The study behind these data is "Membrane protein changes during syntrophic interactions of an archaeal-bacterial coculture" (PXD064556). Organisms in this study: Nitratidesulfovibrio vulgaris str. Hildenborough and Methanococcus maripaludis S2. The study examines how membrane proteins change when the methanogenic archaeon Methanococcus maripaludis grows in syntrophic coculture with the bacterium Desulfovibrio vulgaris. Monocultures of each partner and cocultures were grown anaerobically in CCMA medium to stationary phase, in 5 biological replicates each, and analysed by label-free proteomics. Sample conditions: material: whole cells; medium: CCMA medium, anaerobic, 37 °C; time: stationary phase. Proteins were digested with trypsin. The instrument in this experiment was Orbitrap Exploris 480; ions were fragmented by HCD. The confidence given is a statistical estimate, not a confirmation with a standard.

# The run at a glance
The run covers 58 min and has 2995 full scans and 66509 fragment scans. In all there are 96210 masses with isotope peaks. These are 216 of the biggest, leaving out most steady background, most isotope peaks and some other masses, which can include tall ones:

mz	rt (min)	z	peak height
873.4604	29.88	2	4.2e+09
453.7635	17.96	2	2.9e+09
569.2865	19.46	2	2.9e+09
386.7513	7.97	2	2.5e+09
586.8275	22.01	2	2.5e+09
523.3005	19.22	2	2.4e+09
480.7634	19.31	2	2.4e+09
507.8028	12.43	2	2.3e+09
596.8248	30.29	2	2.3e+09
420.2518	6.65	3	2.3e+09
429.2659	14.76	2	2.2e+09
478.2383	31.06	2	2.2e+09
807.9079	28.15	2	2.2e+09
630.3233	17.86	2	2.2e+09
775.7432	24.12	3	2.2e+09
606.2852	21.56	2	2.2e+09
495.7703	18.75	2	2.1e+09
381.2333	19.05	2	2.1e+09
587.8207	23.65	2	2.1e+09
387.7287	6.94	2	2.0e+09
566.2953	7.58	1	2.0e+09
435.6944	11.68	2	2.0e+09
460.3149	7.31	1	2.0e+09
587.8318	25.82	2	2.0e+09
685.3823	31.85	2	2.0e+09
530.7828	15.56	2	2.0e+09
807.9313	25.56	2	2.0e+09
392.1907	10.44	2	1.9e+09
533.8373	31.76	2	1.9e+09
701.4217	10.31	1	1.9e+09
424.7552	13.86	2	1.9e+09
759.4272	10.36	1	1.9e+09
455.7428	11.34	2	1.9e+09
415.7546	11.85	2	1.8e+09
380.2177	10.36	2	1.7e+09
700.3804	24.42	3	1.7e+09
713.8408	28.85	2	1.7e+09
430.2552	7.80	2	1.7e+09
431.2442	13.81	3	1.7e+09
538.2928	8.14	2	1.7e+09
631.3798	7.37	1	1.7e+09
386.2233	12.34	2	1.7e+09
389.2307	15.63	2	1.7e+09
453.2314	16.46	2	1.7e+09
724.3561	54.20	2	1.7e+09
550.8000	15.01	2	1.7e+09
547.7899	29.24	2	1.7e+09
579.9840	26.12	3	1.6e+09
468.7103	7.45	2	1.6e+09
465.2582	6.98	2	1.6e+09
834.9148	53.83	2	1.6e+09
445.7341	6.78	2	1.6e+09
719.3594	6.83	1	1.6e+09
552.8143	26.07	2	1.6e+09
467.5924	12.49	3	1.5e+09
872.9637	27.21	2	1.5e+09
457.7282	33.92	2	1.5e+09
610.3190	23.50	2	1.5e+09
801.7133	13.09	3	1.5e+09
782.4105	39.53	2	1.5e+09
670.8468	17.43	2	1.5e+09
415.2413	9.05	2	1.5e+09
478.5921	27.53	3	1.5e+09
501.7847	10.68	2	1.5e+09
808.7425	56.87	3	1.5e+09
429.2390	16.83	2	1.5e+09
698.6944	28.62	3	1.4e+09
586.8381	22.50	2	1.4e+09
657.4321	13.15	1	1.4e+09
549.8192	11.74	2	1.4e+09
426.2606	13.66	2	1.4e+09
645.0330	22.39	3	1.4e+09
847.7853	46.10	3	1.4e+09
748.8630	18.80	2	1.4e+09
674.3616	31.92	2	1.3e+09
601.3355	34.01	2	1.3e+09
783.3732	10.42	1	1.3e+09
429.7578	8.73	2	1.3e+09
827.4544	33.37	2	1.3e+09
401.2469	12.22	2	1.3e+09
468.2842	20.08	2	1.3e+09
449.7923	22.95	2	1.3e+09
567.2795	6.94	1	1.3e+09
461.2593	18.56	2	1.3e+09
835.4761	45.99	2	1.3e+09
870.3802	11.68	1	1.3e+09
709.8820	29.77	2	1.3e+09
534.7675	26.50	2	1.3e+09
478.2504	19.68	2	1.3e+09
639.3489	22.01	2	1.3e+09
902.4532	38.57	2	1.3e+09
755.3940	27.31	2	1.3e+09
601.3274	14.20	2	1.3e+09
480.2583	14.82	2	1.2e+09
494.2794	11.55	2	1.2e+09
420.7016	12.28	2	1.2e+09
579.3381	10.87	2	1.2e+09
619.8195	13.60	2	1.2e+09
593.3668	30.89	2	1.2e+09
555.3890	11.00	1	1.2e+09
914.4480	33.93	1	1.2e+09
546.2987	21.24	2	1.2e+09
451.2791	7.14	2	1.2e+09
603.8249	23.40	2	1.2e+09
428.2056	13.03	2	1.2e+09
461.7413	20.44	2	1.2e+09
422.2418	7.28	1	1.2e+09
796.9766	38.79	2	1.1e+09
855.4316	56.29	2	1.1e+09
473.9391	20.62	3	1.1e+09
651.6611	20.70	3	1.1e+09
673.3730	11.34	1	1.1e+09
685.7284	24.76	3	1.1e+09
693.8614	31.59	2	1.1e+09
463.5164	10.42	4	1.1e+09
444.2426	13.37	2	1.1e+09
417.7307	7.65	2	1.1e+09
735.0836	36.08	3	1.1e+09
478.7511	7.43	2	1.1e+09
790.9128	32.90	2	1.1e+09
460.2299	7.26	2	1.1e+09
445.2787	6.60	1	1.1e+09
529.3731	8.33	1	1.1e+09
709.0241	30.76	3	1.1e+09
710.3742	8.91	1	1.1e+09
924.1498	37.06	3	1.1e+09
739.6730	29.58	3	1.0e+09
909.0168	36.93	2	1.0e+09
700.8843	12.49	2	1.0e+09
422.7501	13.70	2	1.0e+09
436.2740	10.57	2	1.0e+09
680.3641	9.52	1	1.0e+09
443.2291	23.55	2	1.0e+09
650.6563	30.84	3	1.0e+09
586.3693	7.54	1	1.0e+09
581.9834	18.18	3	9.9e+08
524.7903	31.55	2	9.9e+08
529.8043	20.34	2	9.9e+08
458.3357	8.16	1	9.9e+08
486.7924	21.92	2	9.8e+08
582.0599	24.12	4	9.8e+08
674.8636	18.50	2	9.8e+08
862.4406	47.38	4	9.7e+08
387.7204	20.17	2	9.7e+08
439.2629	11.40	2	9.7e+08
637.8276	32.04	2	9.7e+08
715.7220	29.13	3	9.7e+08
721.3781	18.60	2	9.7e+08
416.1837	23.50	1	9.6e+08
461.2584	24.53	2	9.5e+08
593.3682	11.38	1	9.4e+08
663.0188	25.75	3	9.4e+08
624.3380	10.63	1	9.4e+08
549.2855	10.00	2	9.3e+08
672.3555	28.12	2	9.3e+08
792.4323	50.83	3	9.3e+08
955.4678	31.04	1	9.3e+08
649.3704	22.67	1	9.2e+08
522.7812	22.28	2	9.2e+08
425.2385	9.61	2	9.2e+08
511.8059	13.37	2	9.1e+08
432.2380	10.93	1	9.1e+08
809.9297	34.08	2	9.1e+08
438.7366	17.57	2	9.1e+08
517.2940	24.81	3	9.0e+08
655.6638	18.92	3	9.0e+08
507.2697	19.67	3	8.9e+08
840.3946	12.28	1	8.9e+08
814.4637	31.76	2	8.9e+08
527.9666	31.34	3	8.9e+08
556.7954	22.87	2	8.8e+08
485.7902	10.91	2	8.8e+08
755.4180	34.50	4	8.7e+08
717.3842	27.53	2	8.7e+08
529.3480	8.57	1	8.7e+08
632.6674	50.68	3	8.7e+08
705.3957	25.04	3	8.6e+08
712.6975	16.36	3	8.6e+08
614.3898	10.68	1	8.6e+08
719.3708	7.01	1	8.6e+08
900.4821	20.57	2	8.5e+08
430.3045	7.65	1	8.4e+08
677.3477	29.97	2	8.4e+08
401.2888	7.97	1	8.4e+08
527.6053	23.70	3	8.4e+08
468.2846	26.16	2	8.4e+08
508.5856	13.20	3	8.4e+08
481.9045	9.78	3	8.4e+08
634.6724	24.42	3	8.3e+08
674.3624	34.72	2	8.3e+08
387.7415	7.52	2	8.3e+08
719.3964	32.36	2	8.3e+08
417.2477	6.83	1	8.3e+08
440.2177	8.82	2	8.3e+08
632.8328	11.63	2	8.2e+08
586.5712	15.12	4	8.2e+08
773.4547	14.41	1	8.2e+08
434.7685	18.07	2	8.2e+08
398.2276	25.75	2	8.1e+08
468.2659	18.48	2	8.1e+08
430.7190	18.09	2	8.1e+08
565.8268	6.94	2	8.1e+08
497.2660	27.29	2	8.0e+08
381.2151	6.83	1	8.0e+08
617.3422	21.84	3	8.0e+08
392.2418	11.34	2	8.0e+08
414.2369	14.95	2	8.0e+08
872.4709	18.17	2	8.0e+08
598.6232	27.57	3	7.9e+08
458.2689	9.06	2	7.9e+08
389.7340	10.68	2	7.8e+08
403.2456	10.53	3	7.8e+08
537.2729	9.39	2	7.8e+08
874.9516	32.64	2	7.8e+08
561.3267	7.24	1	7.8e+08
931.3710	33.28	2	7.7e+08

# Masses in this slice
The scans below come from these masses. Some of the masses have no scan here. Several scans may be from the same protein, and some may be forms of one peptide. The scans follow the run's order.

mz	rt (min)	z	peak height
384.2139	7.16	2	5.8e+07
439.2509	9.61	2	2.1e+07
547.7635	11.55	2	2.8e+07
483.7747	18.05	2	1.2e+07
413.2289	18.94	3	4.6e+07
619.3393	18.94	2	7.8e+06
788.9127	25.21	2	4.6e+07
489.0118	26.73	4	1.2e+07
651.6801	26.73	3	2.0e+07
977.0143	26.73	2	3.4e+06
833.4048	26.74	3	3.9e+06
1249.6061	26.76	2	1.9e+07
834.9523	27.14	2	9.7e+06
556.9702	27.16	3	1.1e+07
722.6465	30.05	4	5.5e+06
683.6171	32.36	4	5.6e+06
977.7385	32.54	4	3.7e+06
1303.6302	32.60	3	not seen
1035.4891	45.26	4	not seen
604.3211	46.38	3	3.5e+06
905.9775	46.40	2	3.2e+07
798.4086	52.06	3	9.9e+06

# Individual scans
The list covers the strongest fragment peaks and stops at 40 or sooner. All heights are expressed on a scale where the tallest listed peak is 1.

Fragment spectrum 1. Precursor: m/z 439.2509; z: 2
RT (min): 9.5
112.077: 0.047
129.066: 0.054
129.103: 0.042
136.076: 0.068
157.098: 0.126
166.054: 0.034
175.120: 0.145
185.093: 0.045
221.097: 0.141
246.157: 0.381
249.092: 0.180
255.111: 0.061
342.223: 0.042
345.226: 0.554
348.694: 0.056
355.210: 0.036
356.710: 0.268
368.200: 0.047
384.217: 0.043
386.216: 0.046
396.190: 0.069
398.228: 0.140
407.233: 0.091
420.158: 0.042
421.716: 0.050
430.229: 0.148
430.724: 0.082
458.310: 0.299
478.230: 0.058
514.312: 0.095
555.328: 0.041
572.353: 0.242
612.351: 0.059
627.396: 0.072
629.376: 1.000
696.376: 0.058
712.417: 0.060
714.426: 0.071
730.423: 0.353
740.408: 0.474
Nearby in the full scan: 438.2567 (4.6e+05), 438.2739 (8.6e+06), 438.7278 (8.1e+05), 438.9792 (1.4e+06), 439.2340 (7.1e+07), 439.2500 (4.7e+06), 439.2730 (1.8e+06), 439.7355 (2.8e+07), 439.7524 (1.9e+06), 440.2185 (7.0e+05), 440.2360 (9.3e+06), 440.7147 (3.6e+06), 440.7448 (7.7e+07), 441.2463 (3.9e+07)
Peak annotations: 175.12 [y1], 386.22 [y3], 514.31 [y4], 627.40 [y5], 714.43 [y6], 136.08 [imm Y]
Top candidate: YSIKNPR
Conf.: strong
Looks chimeric with: M(+15.99)TGNIVAR (2+, m/z 439.23): 246.16 [y2], 249.09 [b2], 345.23 [y3], 420.16 [b4], 458.31 [y4], 572.35 [y5], 629.38 [y6], 730.42 [y7]

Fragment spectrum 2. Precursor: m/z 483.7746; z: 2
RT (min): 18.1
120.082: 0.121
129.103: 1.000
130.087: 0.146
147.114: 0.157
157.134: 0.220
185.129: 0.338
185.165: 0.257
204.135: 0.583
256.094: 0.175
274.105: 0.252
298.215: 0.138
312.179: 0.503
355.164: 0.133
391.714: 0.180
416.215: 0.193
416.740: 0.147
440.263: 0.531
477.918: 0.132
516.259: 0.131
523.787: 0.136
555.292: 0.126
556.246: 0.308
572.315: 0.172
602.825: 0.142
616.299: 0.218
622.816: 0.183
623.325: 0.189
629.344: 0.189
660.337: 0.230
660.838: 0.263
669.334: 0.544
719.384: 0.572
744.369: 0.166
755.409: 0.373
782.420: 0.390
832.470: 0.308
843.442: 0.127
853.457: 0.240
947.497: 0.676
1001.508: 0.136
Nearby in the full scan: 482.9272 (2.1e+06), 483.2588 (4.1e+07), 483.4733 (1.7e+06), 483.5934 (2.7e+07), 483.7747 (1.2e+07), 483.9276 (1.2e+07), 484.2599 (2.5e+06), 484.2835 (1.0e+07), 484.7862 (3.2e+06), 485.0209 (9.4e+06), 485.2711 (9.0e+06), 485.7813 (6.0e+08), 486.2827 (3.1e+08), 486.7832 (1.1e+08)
Peak annotations: 312.18 [y2], 556.25 [y4], 669.33 [y5], 782.42 [y6], 391.71 [y6^2+], 853.46 [y7], 185.13 [b2], 298.22 [b3], 157.13 [a2]
Top candidate: LALLEDHR
Conf.: very strong
Looks chimeric with: KDGTVDIFRPDGK (3+, m/z 483.26): 147.11 [y1], 204.14 [y2], 416.22 [y4], 572.32 [y5], 616.30 [b6], 719.38 [y6], 832.47 [y7], 947.50 [y8]

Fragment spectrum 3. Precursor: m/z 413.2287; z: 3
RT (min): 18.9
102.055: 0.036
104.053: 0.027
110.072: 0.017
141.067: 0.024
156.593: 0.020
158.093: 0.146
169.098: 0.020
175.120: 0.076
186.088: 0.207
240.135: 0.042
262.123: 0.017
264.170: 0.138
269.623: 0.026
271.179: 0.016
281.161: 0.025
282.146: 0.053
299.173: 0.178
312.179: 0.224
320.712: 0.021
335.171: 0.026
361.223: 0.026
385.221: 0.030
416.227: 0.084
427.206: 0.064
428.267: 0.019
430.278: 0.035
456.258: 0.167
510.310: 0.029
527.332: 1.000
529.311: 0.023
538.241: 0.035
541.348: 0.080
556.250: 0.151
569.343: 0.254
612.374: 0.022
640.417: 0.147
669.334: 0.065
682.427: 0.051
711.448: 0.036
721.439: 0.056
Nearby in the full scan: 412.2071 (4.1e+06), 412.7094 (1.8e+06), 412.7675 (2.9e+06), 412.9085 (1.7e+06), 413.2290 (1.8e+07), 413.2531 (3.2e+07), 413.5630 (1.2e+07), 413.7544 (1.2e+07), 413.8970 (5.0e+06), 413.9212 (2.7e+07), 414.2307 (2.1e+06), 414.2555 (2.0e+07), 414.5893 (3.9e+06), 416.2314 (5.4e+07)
Compared with scan 2, this peptide measures about 271.13 Da heavier. Shared peaks include scan 2's y2, y4 and y5. Shifted by that mass: that scan's b2 to 456.26 (b4 here), b3 to 569.34 (b5 here).
Peak annotations: 175.12 [y1], 312.18 [y2], 156.59 [y2^2+], 427.21 [y3], 556.25 [y4], 669.33 [y5], 335.17 [y5^2+], 385.22 [b3], 456.26 [b4], 569.34 [b5], 682.43 [b6], 158.09 [y1-17], 538.24 [y4-18], 269.62 [y4-18^2+], 541.35 [a5], 102.06 [imm E], 110.07 [imm H]
Top candidate: DRLALLEDHR
Conf.: very strong
Looks chimeric with: NALPALAR (2+, m/z 413.25): 186.09 [b2], 299.17 [b3], 430.28 [y4], 527.33 [y5], 640.42 [y6]

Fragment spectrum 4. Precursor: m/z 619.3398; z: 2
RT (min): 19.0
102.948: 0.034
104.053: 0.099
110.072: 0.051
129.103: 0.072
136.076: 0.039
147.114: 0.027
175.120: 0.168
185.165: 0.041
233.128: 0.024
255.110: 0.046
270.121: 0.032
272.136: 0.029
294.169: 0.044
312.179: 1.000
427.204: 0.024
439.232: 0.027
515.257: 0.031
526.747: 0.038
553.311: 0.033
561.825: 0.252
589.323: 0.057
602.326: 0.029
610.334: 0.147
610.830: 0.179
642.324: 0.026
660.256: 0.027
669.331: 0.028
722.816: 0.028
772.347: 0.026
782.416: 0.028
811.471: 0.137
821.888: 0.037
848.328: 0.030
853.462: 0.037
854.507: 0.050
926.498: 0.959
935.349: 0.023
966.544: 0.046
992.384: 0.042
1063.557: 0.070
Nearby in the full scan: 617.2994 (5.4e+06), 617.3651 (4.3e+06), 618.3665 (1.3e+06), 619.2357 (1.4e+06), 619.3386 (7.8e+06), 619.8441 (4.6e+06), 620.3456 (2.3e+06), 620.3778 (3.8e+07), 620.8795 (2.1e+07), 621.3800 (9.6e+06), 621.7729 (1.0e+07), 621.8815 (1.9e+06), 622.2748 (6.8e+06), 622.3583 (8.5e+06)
Same neutral mass as scan 3, at another charge and at about the same time. The peaks in common include that scan's y1, y2, y3 and y5.
Peak annotations: 175.12 [y1], 312.18 [y2], 427.20 [y3], 669.33 [y5], 782.42 [y6], 853.46 [y7], 966.54 [y8], 561.83 [y9^2+], 272.14 [b2], 811.47 [b7], 926.50 [b8], 1063.56 [b9], 294.17 [y2-18], 553.31 [y9-17^2+], 255.11 [b2-17], 439.23 [b4-17], 610.33 [parent-18^2+], 610.83 [parent-17^2+], 110.07 [imm H]
Top candidate: DRLALLEDHR
Conf.: very strong

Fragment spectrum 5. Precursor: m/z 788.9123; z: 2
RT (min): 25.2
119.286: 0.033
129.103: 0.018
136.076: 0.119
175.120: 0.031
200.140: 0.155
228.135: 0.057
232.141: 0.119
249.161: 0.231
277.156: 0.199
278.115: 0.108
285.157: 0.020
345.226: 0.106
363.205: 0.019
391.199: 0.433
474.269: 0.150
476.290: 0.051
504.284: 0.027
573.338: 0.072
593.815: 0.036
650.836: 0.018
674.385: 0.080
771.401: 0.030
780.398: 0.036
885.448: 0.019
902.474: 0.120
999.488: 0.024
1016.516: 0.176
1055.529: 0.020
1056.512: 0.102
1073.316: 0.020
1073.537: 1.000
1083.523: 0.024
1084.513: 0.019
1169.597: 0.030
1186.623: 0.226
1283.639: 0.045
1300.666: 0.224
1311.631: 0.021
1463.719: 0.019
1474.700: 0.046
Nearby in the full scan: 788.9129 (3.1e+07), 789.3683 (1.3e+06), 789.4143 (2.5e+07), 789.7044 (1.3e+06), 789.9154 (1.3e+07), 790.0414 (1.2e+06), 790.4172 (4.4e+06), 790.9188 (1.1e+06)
Peak annotations: 175.12 [y1], 232.14 [y2], 345.23 [y3], 474.27 [y4], 573.34 [y5], 674.39 [y6], 902.47 [y8], 1016.52 [y9], 1073.54 [y10], 1186.62 [y11], 593.82 [y11^2+], 1300.67 [y12], 650.84 [y12^2+], 1463.72 [y13], 277.16 [b2], 391.20 [b3], 504.28 [b4], 771.40 [y7-17], 885.45 [y8-17], 999.49 [y9-17], 1055.53 [y10-18], 1056.51 [y10-17], 1169.60 [y11-17], 1283.64 [y12-17], 249.16 [a2], 363.21 [a3], 476.29 [a4], 780.40 [parent-17^2+], 200.14 [int NI-28], 228.14 [int NI], 278.12 [int YN], 285.16 [int NIG], 136.08 [imm Y]
Top candidate: IYNIGNNNTVELGR
Conf.: very strong

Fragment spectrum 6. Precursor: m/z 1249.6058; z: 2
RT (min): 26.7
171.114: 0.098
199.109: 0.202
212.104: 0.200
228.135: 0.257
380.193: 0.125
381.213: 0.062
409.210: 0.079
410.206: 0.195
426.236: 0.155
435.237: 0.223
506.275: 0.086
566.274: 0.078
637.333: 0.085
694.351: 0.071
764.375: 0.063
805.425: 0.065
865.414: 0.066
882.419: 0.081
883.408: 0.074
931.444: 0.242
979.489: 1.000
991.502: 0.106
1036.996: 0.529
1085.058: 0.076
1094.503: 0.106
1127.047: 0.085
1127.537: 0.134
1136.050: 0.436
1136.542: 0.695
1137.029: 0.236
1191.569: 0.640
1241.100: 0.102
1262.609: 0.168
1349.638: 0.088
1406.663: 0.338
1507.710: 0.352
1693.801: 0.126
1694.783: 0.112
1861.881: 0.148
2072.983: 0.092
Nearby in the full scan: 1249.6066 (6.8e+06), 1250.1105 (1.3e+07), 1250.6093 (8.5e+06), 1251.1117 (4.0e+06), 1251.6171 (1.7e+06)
Peak annotations: 435.24 [y3], 506.28 [y4], 694.35 [y6], 979.49 [y9], 1191.57 [y11], 1262.61 [y12], 1349.64 [y13], 1406.66 [y14], 1507.71 [y15], 1693.80 [y16], 1861.88 [y18], 931.44 [y18^2+], 2072.98 [y20], 1037.00 [y20^2+], 1136.05 [y22^2+], 228.14 [b2], 426.24 [b4], 637.33 [b6], 805.43 [b8], 991.50 [b9], 865.41 [y8-17], 1127.05 [y22-18^2+], 1127.54 [y22-17^2+], 409.21 [b4-17], 1241.10 [parent-17^2+], 171.11 [int PT-28], 199.11 [int PT], 212.10 [int NP], 380.19 [int PNPA], 410.21 [int NPTP], 566.27 [int PNPAW], 1136.54 [y22^2+ iso1]
Top candidate: LNPTPNPAWTGSAPDPSTSTAPYR
Conf.: very strong

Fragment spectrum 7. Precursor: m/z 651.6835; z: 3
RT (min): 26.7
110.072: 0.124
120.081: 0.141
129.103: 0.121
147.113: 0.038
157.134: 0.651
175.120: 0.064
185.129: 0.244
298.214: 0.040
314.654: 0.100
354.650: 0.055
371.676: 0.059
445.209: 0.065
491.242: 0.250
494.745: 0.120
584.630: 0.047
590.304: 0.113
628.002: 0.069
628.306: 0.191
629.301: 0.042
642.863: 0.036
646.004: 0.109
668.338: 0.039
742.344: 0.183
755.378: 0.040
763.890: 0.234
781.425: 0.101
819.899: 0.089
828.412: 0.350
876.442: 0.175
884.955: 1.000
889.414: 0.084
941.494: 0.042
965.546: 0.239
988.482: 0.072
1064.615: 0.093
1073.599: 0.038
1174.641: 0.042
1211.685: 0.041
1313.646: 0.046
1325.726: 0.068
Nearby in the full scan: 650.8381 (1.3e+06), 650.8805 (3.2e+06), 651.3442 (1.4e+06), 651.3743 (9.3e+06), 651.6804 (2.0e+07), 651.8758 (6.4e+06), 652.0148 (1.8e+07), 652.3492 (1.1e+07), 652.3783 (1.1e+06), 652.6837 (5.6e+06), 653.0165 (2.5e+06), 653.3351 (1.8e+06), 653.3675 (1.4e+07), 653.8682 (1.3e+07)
Peak annotations: 175.12 [y1], 491.24 [y4], 628.31 [y5], 314.65 [y5^2+], 742.34 [y6], 371.68 [y6^2+], 889.41 [y7], 445.21 [y7^2+], 988.48 [y8], 494.75 [y8^2+], 1313.65 [y11], 763.89 [y13^2+], 828.41 [y14^2+], 884.96 [y15^2+], 590.30 [y15^3+], 941.49 [y16^2+], 628.00 [y16^3+], 185.13 [b2], 298.21 [b3], 965.55 [b9], 1064.62 [b10], 1211.69 [b11], 1325.73 [b12], 755.38 [y13-17^2+], 819.90 [y14-17^2+], 876.44 [y15-17^2+], 157.13 [a2], 646.00 [parent-17^3+], 110.07 [imm H], 120.08 [imm F]
Top candidate: AILEGRPIDVFNHGQMR
Conf.: very strong

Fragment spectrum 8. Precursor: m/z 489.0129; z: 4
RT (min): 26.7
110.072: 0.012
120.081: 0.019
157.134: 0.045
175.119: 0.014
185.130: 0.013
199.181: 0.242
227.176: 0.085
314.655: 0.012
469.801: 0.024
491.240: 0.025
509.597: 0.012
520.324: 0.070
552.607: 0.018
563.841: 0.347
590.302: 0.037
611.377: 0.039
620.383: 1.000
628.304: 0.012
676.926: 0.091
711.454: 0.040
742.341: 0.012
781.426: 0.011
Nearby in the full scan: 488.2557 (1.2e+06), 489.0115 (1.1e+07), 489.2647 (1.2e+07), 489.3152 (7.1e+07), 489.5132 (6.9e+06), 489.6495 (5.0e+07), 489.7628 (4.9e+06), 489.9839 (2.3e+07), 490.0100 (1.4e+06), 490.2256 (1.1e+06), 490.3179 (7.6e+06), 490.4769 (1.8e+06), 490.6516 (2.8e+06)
The same neutral mass as scan 7, in a different charge state and at about the same time. Recurring here: scan 7's b2, y1, y4, y5, y5^2+, y6 and y15^3+.
Peak annotations: 175.12 [y1], 491.24 [y4], 628.30 [y5], 314.66 [y5^2+], 742.34 [y6], 509.60 [y13^3+], 552.61 [y14^3+], 590.30 [y15^3+], 185.13 [b2], 157.13 [a2], 110.07 [imm H], 120.08 [imm F]
Top candidate: AILEGRPIDVFNHGQMR
Conf.: strong

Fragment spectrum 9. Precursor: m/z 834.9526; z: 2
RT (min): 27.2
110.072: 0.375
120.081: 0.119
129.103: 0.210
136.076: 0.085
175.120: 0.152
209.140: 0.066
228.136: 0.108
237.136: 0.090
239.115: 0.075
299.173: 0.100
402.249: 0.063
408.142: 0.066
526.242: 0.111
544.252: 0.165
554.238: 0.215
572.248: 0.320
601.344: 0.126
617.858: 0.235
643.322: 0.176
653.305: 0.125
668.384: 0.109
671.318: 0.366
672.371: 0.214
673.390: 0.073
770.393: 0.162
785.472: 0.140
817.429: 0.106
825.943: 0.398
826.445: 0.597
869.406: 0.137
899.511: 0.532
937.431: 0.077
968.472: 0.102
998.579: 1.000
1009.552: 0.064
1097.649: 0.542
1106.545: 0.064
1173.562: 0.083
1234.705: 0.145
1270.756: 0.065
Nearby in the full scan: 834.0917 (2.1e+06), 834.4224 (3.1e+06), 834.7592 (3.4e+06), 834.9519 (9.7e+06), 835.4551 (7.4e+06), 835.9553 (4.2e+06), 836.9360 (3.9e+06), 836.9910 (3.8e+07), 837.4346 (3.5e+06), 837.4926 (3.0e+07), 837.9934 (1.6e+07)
Peak annotations: 175.12 [y1], 402.25 [y4], 601.34 [y6], 785.47 [y8], 899.51 [y9], 998.58 [y10], 1097.65 [y11], 1234.71 [y12], 617.86 [y12^2+], 668.38 [y13^2+], 572.25 [b5], 671.32 [b6], 770.39 [b7], 554.24 [b5-18], 653.31 [b6-18], 544.25 [a5], 643.32 [a6], 825.94 [parent-18^2+], 209.14 [int HV-28], 228.14 [int NL], 237.14 [int HV], 239.12 [int TH], 299.17 [int NLA], 110.07 [imm H], 120.08 [imm F], 826.45 [parent-18^2+ iso1]
Top candidate: EGFTHVVNLAAQAGVR
Conf.: very strong

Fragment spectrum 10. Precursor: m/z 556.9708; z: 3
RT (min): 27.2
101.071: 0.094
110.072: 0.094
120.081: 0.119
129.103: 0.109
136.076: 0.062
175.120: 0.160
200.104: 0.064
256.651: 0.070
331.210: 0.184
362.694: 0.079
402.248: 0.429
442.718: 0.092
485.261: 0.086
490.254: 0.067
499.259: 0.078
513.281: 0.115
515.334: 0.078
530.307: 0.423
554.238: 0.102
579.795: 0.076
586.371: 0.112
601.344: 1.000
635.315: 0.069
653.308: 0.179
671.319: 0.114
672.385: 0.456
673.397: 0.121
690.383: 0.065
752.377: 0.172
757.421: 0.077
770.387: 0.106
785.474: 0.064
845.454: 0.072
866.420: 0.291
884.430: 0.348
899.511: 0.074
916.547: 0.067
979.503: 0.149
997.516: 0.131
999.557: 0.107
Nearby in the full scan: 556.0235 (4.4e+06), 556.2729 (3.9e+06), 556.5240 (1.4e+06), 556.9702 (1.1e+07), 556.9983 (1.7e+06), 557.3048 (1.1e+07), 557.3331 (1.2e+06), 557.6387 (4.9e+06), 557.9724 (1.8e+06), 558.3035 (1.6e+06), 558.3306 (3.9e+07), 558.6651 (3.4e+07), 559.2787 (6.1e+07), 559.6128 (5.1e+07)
Same neutral mass as scan 9, at another charge and at about the same time. The peaks in common include that scan's b6, b7, y1, y4, y6, y8 and y9.
Peak annotations: 175.12 [y1], 331.21 [y3], 402.25 [y4], 530.31 [y5], 601.34 [y6], 672.39 [y7], 785.47 [y8], 899.51 [y9], 671.32 [b6], 770.39 [b7], 884.43 [b8], 442.72 [b8^2+], 997.52 [b9], 499.26 [b9^2+], 513.28 [y5-17], 554.24 [b5-18], 653.31 [b6-18], 752.38 [b7-18], 866.42 [b8-18], 979.50 [b9-18], 490.25 [b9-18^2+], 200.10 [int AQ], 101.07 [imm Q], 110.07 [imm H], 120.08 [imm F]
Top candidate: EGFTHVVNLAAQAGVR
Conf.: very strong

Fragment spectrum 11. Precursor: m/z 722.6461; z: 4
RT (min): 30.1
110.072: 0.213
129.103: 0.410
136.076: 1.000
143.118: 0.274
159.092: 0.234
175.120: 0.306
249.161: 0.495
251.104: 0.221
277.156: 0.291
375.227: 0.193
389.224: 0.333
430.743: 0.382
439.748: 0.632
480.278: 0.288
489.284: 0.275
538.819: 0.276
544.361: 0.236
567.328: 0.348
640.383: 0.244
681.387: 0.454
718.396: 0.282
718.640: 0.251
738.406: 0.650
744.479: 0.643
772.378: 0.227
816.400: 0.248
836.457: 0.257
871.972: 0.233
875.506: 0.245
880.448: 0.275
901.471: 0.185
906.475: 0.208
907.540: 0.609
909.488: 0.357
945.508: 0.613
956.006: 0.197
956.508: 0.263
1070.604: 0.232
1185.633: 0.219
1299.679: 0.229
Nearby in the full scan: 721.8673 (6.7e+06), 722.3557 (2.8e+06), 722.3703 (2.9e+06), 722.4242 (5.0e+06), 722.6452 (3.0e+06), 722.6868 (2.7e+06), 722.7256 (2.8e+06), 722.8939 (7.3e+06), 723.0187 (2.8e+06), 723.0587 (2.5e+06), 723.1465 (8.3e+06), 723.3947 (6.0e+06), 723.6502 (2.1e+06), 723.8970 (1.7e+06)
Peak annotations: 175.12 [y1], 544.36 [y4], 744.48 [y6], 907.54 [y7], 1070.60 [y8], 1185.63 [y9], 1299.68 [y10], 906.48 [y15^2+], 956.01 [y16^2+], 640.38 [b6], 389.22 [b7^2+], 439.75 [b8^2+], 489.28 [b9^2+], 538.82 [b10^2+], 567.33 [b11^2+], 681.39 [b13^2+], 738.41 [b14^2+], 909.49 [b17^2+], 430.74 [b8-18^2+], 480.28 [b9-18^2+], 718.40 [parent-17^4+], 251.10 [int YS], 110.07 [imm H], 136.08 [imm Y], 718.64 [parent-17^4+ iso1], 956.51 [y16^2+ iso1]
Top candidate: RLLAEGHTVVGLDNLNDYYSIQLKR
Conf.: very strong

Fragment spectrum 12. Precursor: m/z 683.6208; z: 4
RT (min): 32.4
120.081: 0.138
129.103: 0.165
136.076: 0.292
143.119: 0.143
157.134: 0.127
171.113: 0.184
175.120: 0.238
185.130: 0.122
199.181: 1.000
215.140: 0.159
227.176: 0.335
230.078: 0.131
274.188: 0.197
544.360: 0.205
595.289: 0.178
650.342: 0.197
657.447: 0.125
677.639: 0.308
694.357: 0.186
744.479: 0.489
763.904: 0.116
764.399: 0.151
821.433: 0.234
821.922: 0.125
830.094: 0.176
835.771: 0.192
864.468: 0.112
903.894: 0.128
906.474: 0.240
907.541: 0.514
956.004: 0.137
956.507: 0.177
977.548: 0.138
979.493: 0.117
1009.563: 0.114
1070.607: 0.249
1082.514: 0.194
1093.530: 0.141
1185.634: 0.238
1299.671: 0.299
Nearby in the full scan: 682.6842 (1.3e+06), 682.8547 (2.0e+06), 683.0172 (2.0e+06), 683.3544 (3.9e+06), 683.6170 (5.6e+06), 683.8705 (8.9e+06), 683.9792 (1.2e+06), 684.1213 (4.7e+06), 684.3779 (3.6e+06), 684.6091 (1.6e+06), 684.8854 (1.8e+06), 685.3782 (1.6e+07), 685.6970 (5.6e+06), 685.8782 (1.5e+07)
Against scan 11, this peptide measures about 156.10 Da lighter. Shared peaks include scan 11's y4, y6, y7, y8, y9, y10, y15^2+ and y16^2+.
Peak annotations: 175.12 [y1], 544.36 [y4], 657.45 [y5], 744.48 [y6], 907.54 [y7], 1070.61 [y8], 1185.63 [y9], 1299.67 [y10], 650.34 [y10^2+], 763.90 [y12^2+], 906.47 [y15^2+], 956.00 [y16^2+], 835.77 [y22^3+], 227.18 [b2], 977.55 [b10], 199.18 [a2], 143.12 [int GL-28], 157.13 [int LA-28], 171.11 [int GL], 185.13 [int LA], 230.08 [int DN], 136.08 [imm Y], 764.40 [y12^2+ iso1], 956.51 [y16^2+ iso1]
Top candidate: LLAEGHTVVGLDNLNDYYSIQLKR
Conf.: very strong

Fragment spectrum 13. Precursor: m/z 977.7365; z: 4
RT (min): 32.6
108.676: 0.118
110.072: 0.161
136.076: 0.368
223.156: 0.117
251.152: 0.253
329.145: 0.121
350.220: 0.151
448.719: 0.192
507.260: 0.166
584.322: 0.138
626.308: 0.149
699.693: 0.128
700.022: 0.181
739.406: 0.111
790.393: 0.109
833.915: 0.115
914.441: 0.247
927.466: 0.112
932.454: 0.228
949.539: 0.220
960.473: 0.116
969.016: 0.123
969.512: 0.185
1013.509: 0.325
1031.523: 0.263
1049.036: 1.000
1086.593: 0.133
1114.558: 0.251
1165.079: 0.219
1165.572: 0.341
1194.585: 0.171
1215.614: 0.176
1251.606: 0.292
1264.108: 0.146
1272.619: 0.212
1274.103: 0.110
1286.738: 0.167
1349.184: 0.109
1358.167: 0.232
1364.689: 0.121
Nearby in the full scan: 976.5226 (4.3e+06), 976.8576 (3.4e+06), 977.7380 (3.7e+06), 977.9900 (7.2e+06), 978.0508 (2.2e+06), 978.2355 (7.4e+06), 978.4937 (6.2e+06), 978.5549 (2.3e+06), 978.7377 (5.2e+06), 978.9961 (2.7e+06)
Peak annotations: 739.41 [y7], 949.54 [y9], 1086.59 [y10], 833.92 [y15^2+], 1049.04 [y19^2+], 699.69 [y19^3+], 1114.56 [y20^2+], 1165.08 [y21^2+], 1215.61 [y22^2+], 1272.62 [y23^2+], 251.15 [b2], 350.22 [b3], 584.32 [b5], 932.45 [b9], 1031.52 [b10], 1194.59 [b11], 1251.61 [b12], 626.31 [b12^2+], 1364.69 [b13], 790.39 [b15^2+], 1264.11 [y23-17^2+], 914.44 [b9-18], 1013.51 [b10-18], 507.26 [b10-18^2+], 223.16 [a2], 329.15 [int DNV], 110.07 [imm H], 136.08 [imm Y], 700.02 [y19^3+ iso1], 1165.57 [y21^2+ iso1]
Top candidate: HLVYASSSSVYGLNTTMPFSVHDNVDHPISLYAASK
Conf.: strong

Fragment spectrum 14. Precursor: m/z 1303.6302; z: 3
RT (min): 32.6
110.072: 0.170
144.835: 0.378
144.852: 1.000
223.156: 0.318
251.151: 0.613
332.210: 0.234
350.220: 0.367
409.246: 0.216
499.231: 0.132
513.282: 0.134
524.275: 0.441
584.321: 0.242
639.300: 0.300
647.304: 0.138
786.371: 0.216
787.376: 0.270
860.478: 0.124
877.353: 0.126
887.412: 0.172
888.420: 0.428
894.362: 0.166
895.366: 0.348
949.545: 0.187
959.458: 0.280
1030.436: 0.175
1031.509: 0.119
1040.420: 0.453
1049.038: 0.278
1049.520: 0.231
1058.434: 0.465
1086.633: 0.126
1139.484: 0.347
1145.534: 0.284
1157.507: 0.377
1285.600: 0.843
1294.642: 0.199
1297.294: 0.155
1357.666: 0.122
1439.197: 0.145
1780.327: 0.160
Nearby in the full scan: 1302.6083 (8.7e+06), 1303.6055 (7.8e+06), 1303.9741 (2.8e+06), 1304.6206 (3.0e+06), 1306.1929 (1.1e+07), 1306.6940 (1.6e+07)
Peak annotations: 949.55 [y9], 1049.04 [y19^2+], 1357.67 [y25^2+], 1439.20 [y26^2+], 251.15 [b2], 350.22 [b3], 513.28 [b4], 584.32 [b5], 1031.51 [b10], 332.21 [b3-18], 223.16 [a2], 1297.29 [parent-18^3+], 110.07 [imm H]
Top candidate: HLVYASSSSVYGLNTTMPFSVHDNVDHPISLYAASK selected as M+1
Conf.: very weak
Alternatives: HLVYASSSSVYGLNTTMPFSVHDN(+0.98)VDHPISLYAASK (very weak); HLVYASSSSVYGLN(+0.98)TTMPFSVHDNVDHPISLYAASK (very weak)

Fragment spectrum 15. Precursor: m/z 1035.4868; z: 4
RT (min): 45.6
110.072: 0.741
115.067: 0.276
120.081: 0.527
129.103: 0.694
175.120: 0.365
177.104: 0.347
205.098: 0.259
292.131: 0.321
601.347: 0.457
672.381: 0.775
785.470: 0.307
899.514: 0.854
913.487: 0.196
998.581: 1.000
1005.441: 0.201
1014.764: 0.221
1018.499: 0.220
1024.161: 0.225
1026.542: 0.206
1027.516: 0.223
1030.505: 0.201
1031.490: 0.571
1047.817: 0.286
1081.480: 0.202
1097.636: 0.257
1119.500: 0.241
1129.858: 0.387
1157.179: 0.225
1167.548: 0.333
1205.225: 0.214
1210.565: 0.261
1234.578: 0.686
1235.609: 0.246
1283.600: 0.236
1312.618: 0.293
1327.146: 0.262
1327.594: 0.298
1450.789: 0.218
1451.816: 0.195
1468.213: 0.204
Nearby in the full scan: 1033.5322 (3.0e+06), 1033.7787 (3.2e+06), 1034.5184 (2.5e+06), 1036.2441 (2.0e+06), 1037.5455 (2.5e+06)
Relative to scan 9, this peptide measures about 2470.03 Da heavier. The peaks in common include scan 9's y1, y6, y8, y9, y10 and y11.
Peak annotations: 175.12 [y1], 601.35 [y6], 672.38 [y7], 785.47 [y8], 899.51 [y9], 998.58 [y10], 1097.64 [y11], 1024.16 [y27^3+], 1047.82 [y28^3+], 1129.86 [y30^3+], 1167.55 [y31^3+], 1210.57 [y32^3+], 205.10 [b2], 292.13 [b3], 1014.76 [b26^3+], 177.10 [a2], 110.07 [imm H], 120.08 [imm F]
Top candidate: GFSFAEIDMAHDDDMDQLFEREGFTHVVNLAAQAGVR
Conf.: strong

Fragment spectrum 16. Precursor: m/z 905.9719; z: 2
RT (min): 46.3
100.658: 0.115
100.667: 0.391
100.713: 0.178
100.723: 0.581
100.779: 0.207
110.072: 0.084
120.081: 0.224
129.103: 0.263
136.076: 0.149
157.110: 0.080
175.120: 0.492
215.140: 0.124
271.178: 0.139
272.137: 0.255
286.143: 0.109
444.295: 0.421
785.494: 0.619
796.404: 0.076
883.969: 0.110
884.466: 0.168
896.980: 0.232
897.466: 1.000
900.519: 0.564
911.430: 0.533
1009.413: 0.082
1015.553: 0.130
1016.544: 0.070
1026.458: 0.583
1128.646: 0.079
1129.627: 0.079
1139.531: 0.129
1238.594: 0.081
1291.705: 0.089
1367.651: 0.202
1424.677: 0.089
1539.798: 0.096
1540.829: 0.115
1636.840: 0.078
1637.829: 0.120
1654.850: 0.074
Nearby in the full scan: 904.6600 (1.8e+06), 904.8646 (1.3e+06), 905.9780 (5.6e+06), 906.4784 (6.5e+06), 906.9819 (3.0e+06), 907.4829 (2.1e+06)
Peak annotations: 175.12 [y1], 444.30 [y4], 785.49 [y7], 900.52 [y8], 1015.55 [y9], 1128.65 [y10], 1291.71 [y11], 1539.80 [y13], 1654.85 [y14], 272.14 [b2], 796.40 [b6], 911.43 [b7], 1026.46 [b8], 1139.53 [b9], 1238.59 [b10], 1367.65 [b11], 1424.68 [b12], 1636.84 [b14], 157.11 [y1-18], 271.18 [y2-17], 1637.83 [y14-17], 896.98 [parent-18^2+], 897.47 [parent-17^2+], 286.14 [int VEG], 120.08 [imm F], 136.08 [imm Y]
Top candidate: RDFTYIDDIVEGVLR
Conf.: very strong

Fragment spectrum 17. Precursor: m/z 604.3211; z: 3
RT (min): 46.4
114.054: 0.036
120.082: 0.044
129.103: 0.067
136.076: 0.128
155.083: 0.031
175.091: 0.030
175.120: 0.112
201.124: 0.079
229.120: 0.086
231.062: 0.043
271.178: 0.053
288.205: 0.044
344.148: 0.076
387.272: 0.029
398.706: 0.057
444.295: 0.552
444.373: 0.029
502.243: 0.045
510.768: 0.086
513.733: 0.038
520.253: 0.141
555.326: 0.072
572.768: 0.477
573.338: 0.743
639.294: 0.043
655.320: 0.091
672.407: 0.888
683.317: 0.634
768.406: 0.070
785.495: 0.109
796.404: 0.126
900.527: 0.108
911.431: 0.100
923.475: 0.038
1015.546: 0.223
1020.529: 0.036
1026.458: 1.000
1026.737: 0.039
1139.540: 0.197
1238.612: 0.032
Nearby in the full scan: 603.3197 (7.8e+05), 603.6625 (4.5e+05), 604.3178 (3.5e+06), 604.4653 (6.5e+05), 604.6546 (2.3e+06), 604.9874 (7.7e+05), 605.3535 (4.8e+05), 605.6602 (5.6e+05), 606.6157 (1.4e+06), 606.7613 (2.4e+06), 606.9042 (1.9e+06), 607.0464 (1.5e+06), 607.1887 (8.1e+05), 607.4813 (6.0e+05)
Same neutral mass as scan 16, at another charge and at about the same time. The peaks in common include scan 16's b8, b9, b10, y1, y4, y7, y8 and y9.
Peak annotations: 175.12 [y1], 288.21 [y2], 387.27 [y3], 444.30 [y4], 573.34 [y5], 672.41 [y6], 785.50 [y7], 900.53 [y8], 1015.55 [y9], 520.25 [b4], 683.32 [b5], 796.40 [b6], 398.71 [b6^2+], 911.43 [b7], 1026.46 [b8], 513.73 [b8^2+], 1139.54 [b9], 1238.61 [b10], 271.18 [y2-17], 555.33 [y5-18], 502.24 [b4-18], 655.32 [a5], 768.41 [a6], 201.12 [int ID-28], 229.12 [int ID], 231.06 [int DD], 344.15 [int IDD], 120.08 [imm F], 136.08 [imm Y]
Top candidate: RDFTYIDDIVEGVLR
Conf.: very strong

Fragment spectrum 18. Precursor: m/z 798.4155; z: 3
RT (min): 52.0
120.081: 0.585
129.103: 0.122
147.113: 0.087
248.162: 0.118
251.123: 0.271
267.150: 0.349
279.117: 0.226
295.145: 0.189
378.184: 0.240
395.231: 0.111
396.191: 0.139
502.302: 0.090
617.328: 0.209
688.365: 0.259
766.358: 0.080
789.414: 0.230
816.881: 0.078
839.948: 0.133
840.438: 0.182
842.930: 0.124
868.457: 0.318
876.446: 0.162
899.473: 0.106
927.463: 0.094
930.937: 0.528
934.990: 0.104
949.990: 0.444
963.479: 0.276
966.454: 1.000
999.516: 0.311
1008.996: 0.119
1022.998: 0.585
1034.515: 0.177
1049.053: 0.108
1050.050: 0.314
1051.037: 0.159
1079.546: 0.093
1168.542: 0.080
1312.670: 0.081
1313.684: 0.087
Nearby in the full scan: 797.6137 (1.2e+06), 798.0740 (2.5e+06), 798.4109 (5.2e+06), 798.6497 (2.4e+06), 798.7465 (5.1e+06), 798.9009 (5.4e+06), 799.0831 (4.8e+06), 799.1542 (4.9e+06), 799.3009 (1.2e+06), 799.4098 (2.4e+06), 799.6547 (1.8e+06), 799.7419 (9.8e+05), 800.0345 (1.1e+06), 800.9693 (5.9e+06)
Peak annotations: 147.11 [y1], 248.16 [y2], 395.23 [y3], 839.95 [y14^2+], 868.46 [y15^2+], 949.99 [y16^2+], 999.52 [y17^2+], 1050.05 [y18^2+], 295.15 [b2], 396.19 [b3], 129.10 [y1-18], 378.18 [b3-18], 267.15 [a2], 120.08 [imm F]
Top candidate: FFTVYGPWGRPDMALFLFTK
Conf.: strong
Looks chimeric with: SFYDELARWPHETLDALIASSTADDVLR (4+, m/z 798.65): 502.30 [y4], 617.33 [y5], 688.37 [y6], 789.41 [y7], 876.45 [y8], 963.48 [y9], 1034.52 [y10], 1168.54 [b9]

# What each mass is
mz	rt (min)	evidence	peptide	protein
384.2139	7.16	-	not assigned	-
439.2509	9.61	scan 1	YSIKNPR	NAD-dependent epimerase/dehydratase family protein (Q725R8)
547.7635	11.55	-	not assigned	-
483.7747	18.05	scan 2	LALLEDHR	NAD-dependent epimerase/dehydratase family protein (Q725R8)
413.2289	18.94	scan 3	DRLALLEDHR	NAD-dependent epimerase/dehydratase family protein (Q725R8)
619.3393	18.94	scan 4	DRLALLEDHR	NAD-dependent epimerase/dehydratase family protein (Q725R8)
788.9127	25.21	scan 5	IYNIGNNNTVELGR	NAD-dependent epimerase/dehydratase family protein (Q725R8)
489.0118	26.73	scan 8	AILEGRPIDVFNHGQMR	NAD-dependent epimerase/dehydratase family protein (Q725R8)
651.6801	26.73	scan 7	AILEGRPIDVFNHGQMR	NAD-dependent epimerase/dehydratase family protein (Q725R8)
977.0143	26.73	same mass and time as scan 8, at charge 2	AILEGRPIDVFNHGQMR	NAD-dependent epimerase/dehydratase family protein (Q725R8)
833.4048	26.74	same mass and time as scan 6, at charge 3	LNPTPNPAWTGSAPDPSTSTAPYR	NAD-dependent epimerase/dehydratase family protein (Q725R8)
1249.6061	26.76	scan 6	LNPTPNPAWTGSAPDPSTSTAPYR	NAD-dependent epimerase/dehydratase family protein (Q725R8)
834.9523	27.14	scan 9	EGFTHVVNLAAQAGVR	NAD-dependent epimerase/dehydratase family protein (Q725R8)
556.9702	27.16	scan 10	EGFTHVVNLAAQAGVR	NAD-dependent epimerase/dehydratase family protein (Q725R8)
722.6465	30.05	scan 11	RLLAEGHTVVGLDNLNDYYSIQLKR	NAD-dependent epimerase/dehydratase family protein (Q725R8)
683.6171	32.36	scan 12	LLAEGHTVVGLDNLNDYYSIQLKR	NAD-dependent epimerase/dehydratase family protein (Q725R8)
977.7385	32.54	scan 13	HLVYASSSSVYGLNTTMPFSVHDNVDHPISLYAASK	NAD-dependent epimerase/dehydratase family protein (Q725R8)
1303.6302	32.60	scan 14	HLVYASSSSVYGLNTTMPFSVHDNVDHPISLYAASK selected as M+1 (only a guess)	NAD-dependent epimerase/dehydratase family protein (Q725R8), if the peptide is right
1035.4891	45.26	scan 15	GFSFAEIDMAHDDDMDQLFEREGFTHVVNLAAQAGVR	NAD-dependent epimerase/dehydratase family protein (Q725R8)
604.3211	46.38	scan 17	RDFTYIDDIVEGVLR	NAD-dependent epimerase/dehydratase family protein (Q725R8)
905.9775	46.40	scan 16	RDFTYIDDIVEGVLR	NAD-dependent epimerase/dehydratase family protein (Q725R8)
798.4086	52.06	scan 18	FFTVYGPWGRPDMALFLFTK	NAD-dependent epimerase/dehydratase family protein (Q725R8)

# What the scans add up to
- Scans 1, 2, 3, 4, 5, 6, 7, 8, 9, 10, 11, 12, 13, 15, 16, 17 and 18: 13 peptides of NAD-dependent epimerase/dehydratase family protein (DVU_3356, Q725R8, Nitratidesulfovibrio vulgaris). These scans cover residues 19-97, 121-156, 179-230 and 234-271 of its 335 residues. Scan 14 may belong here too.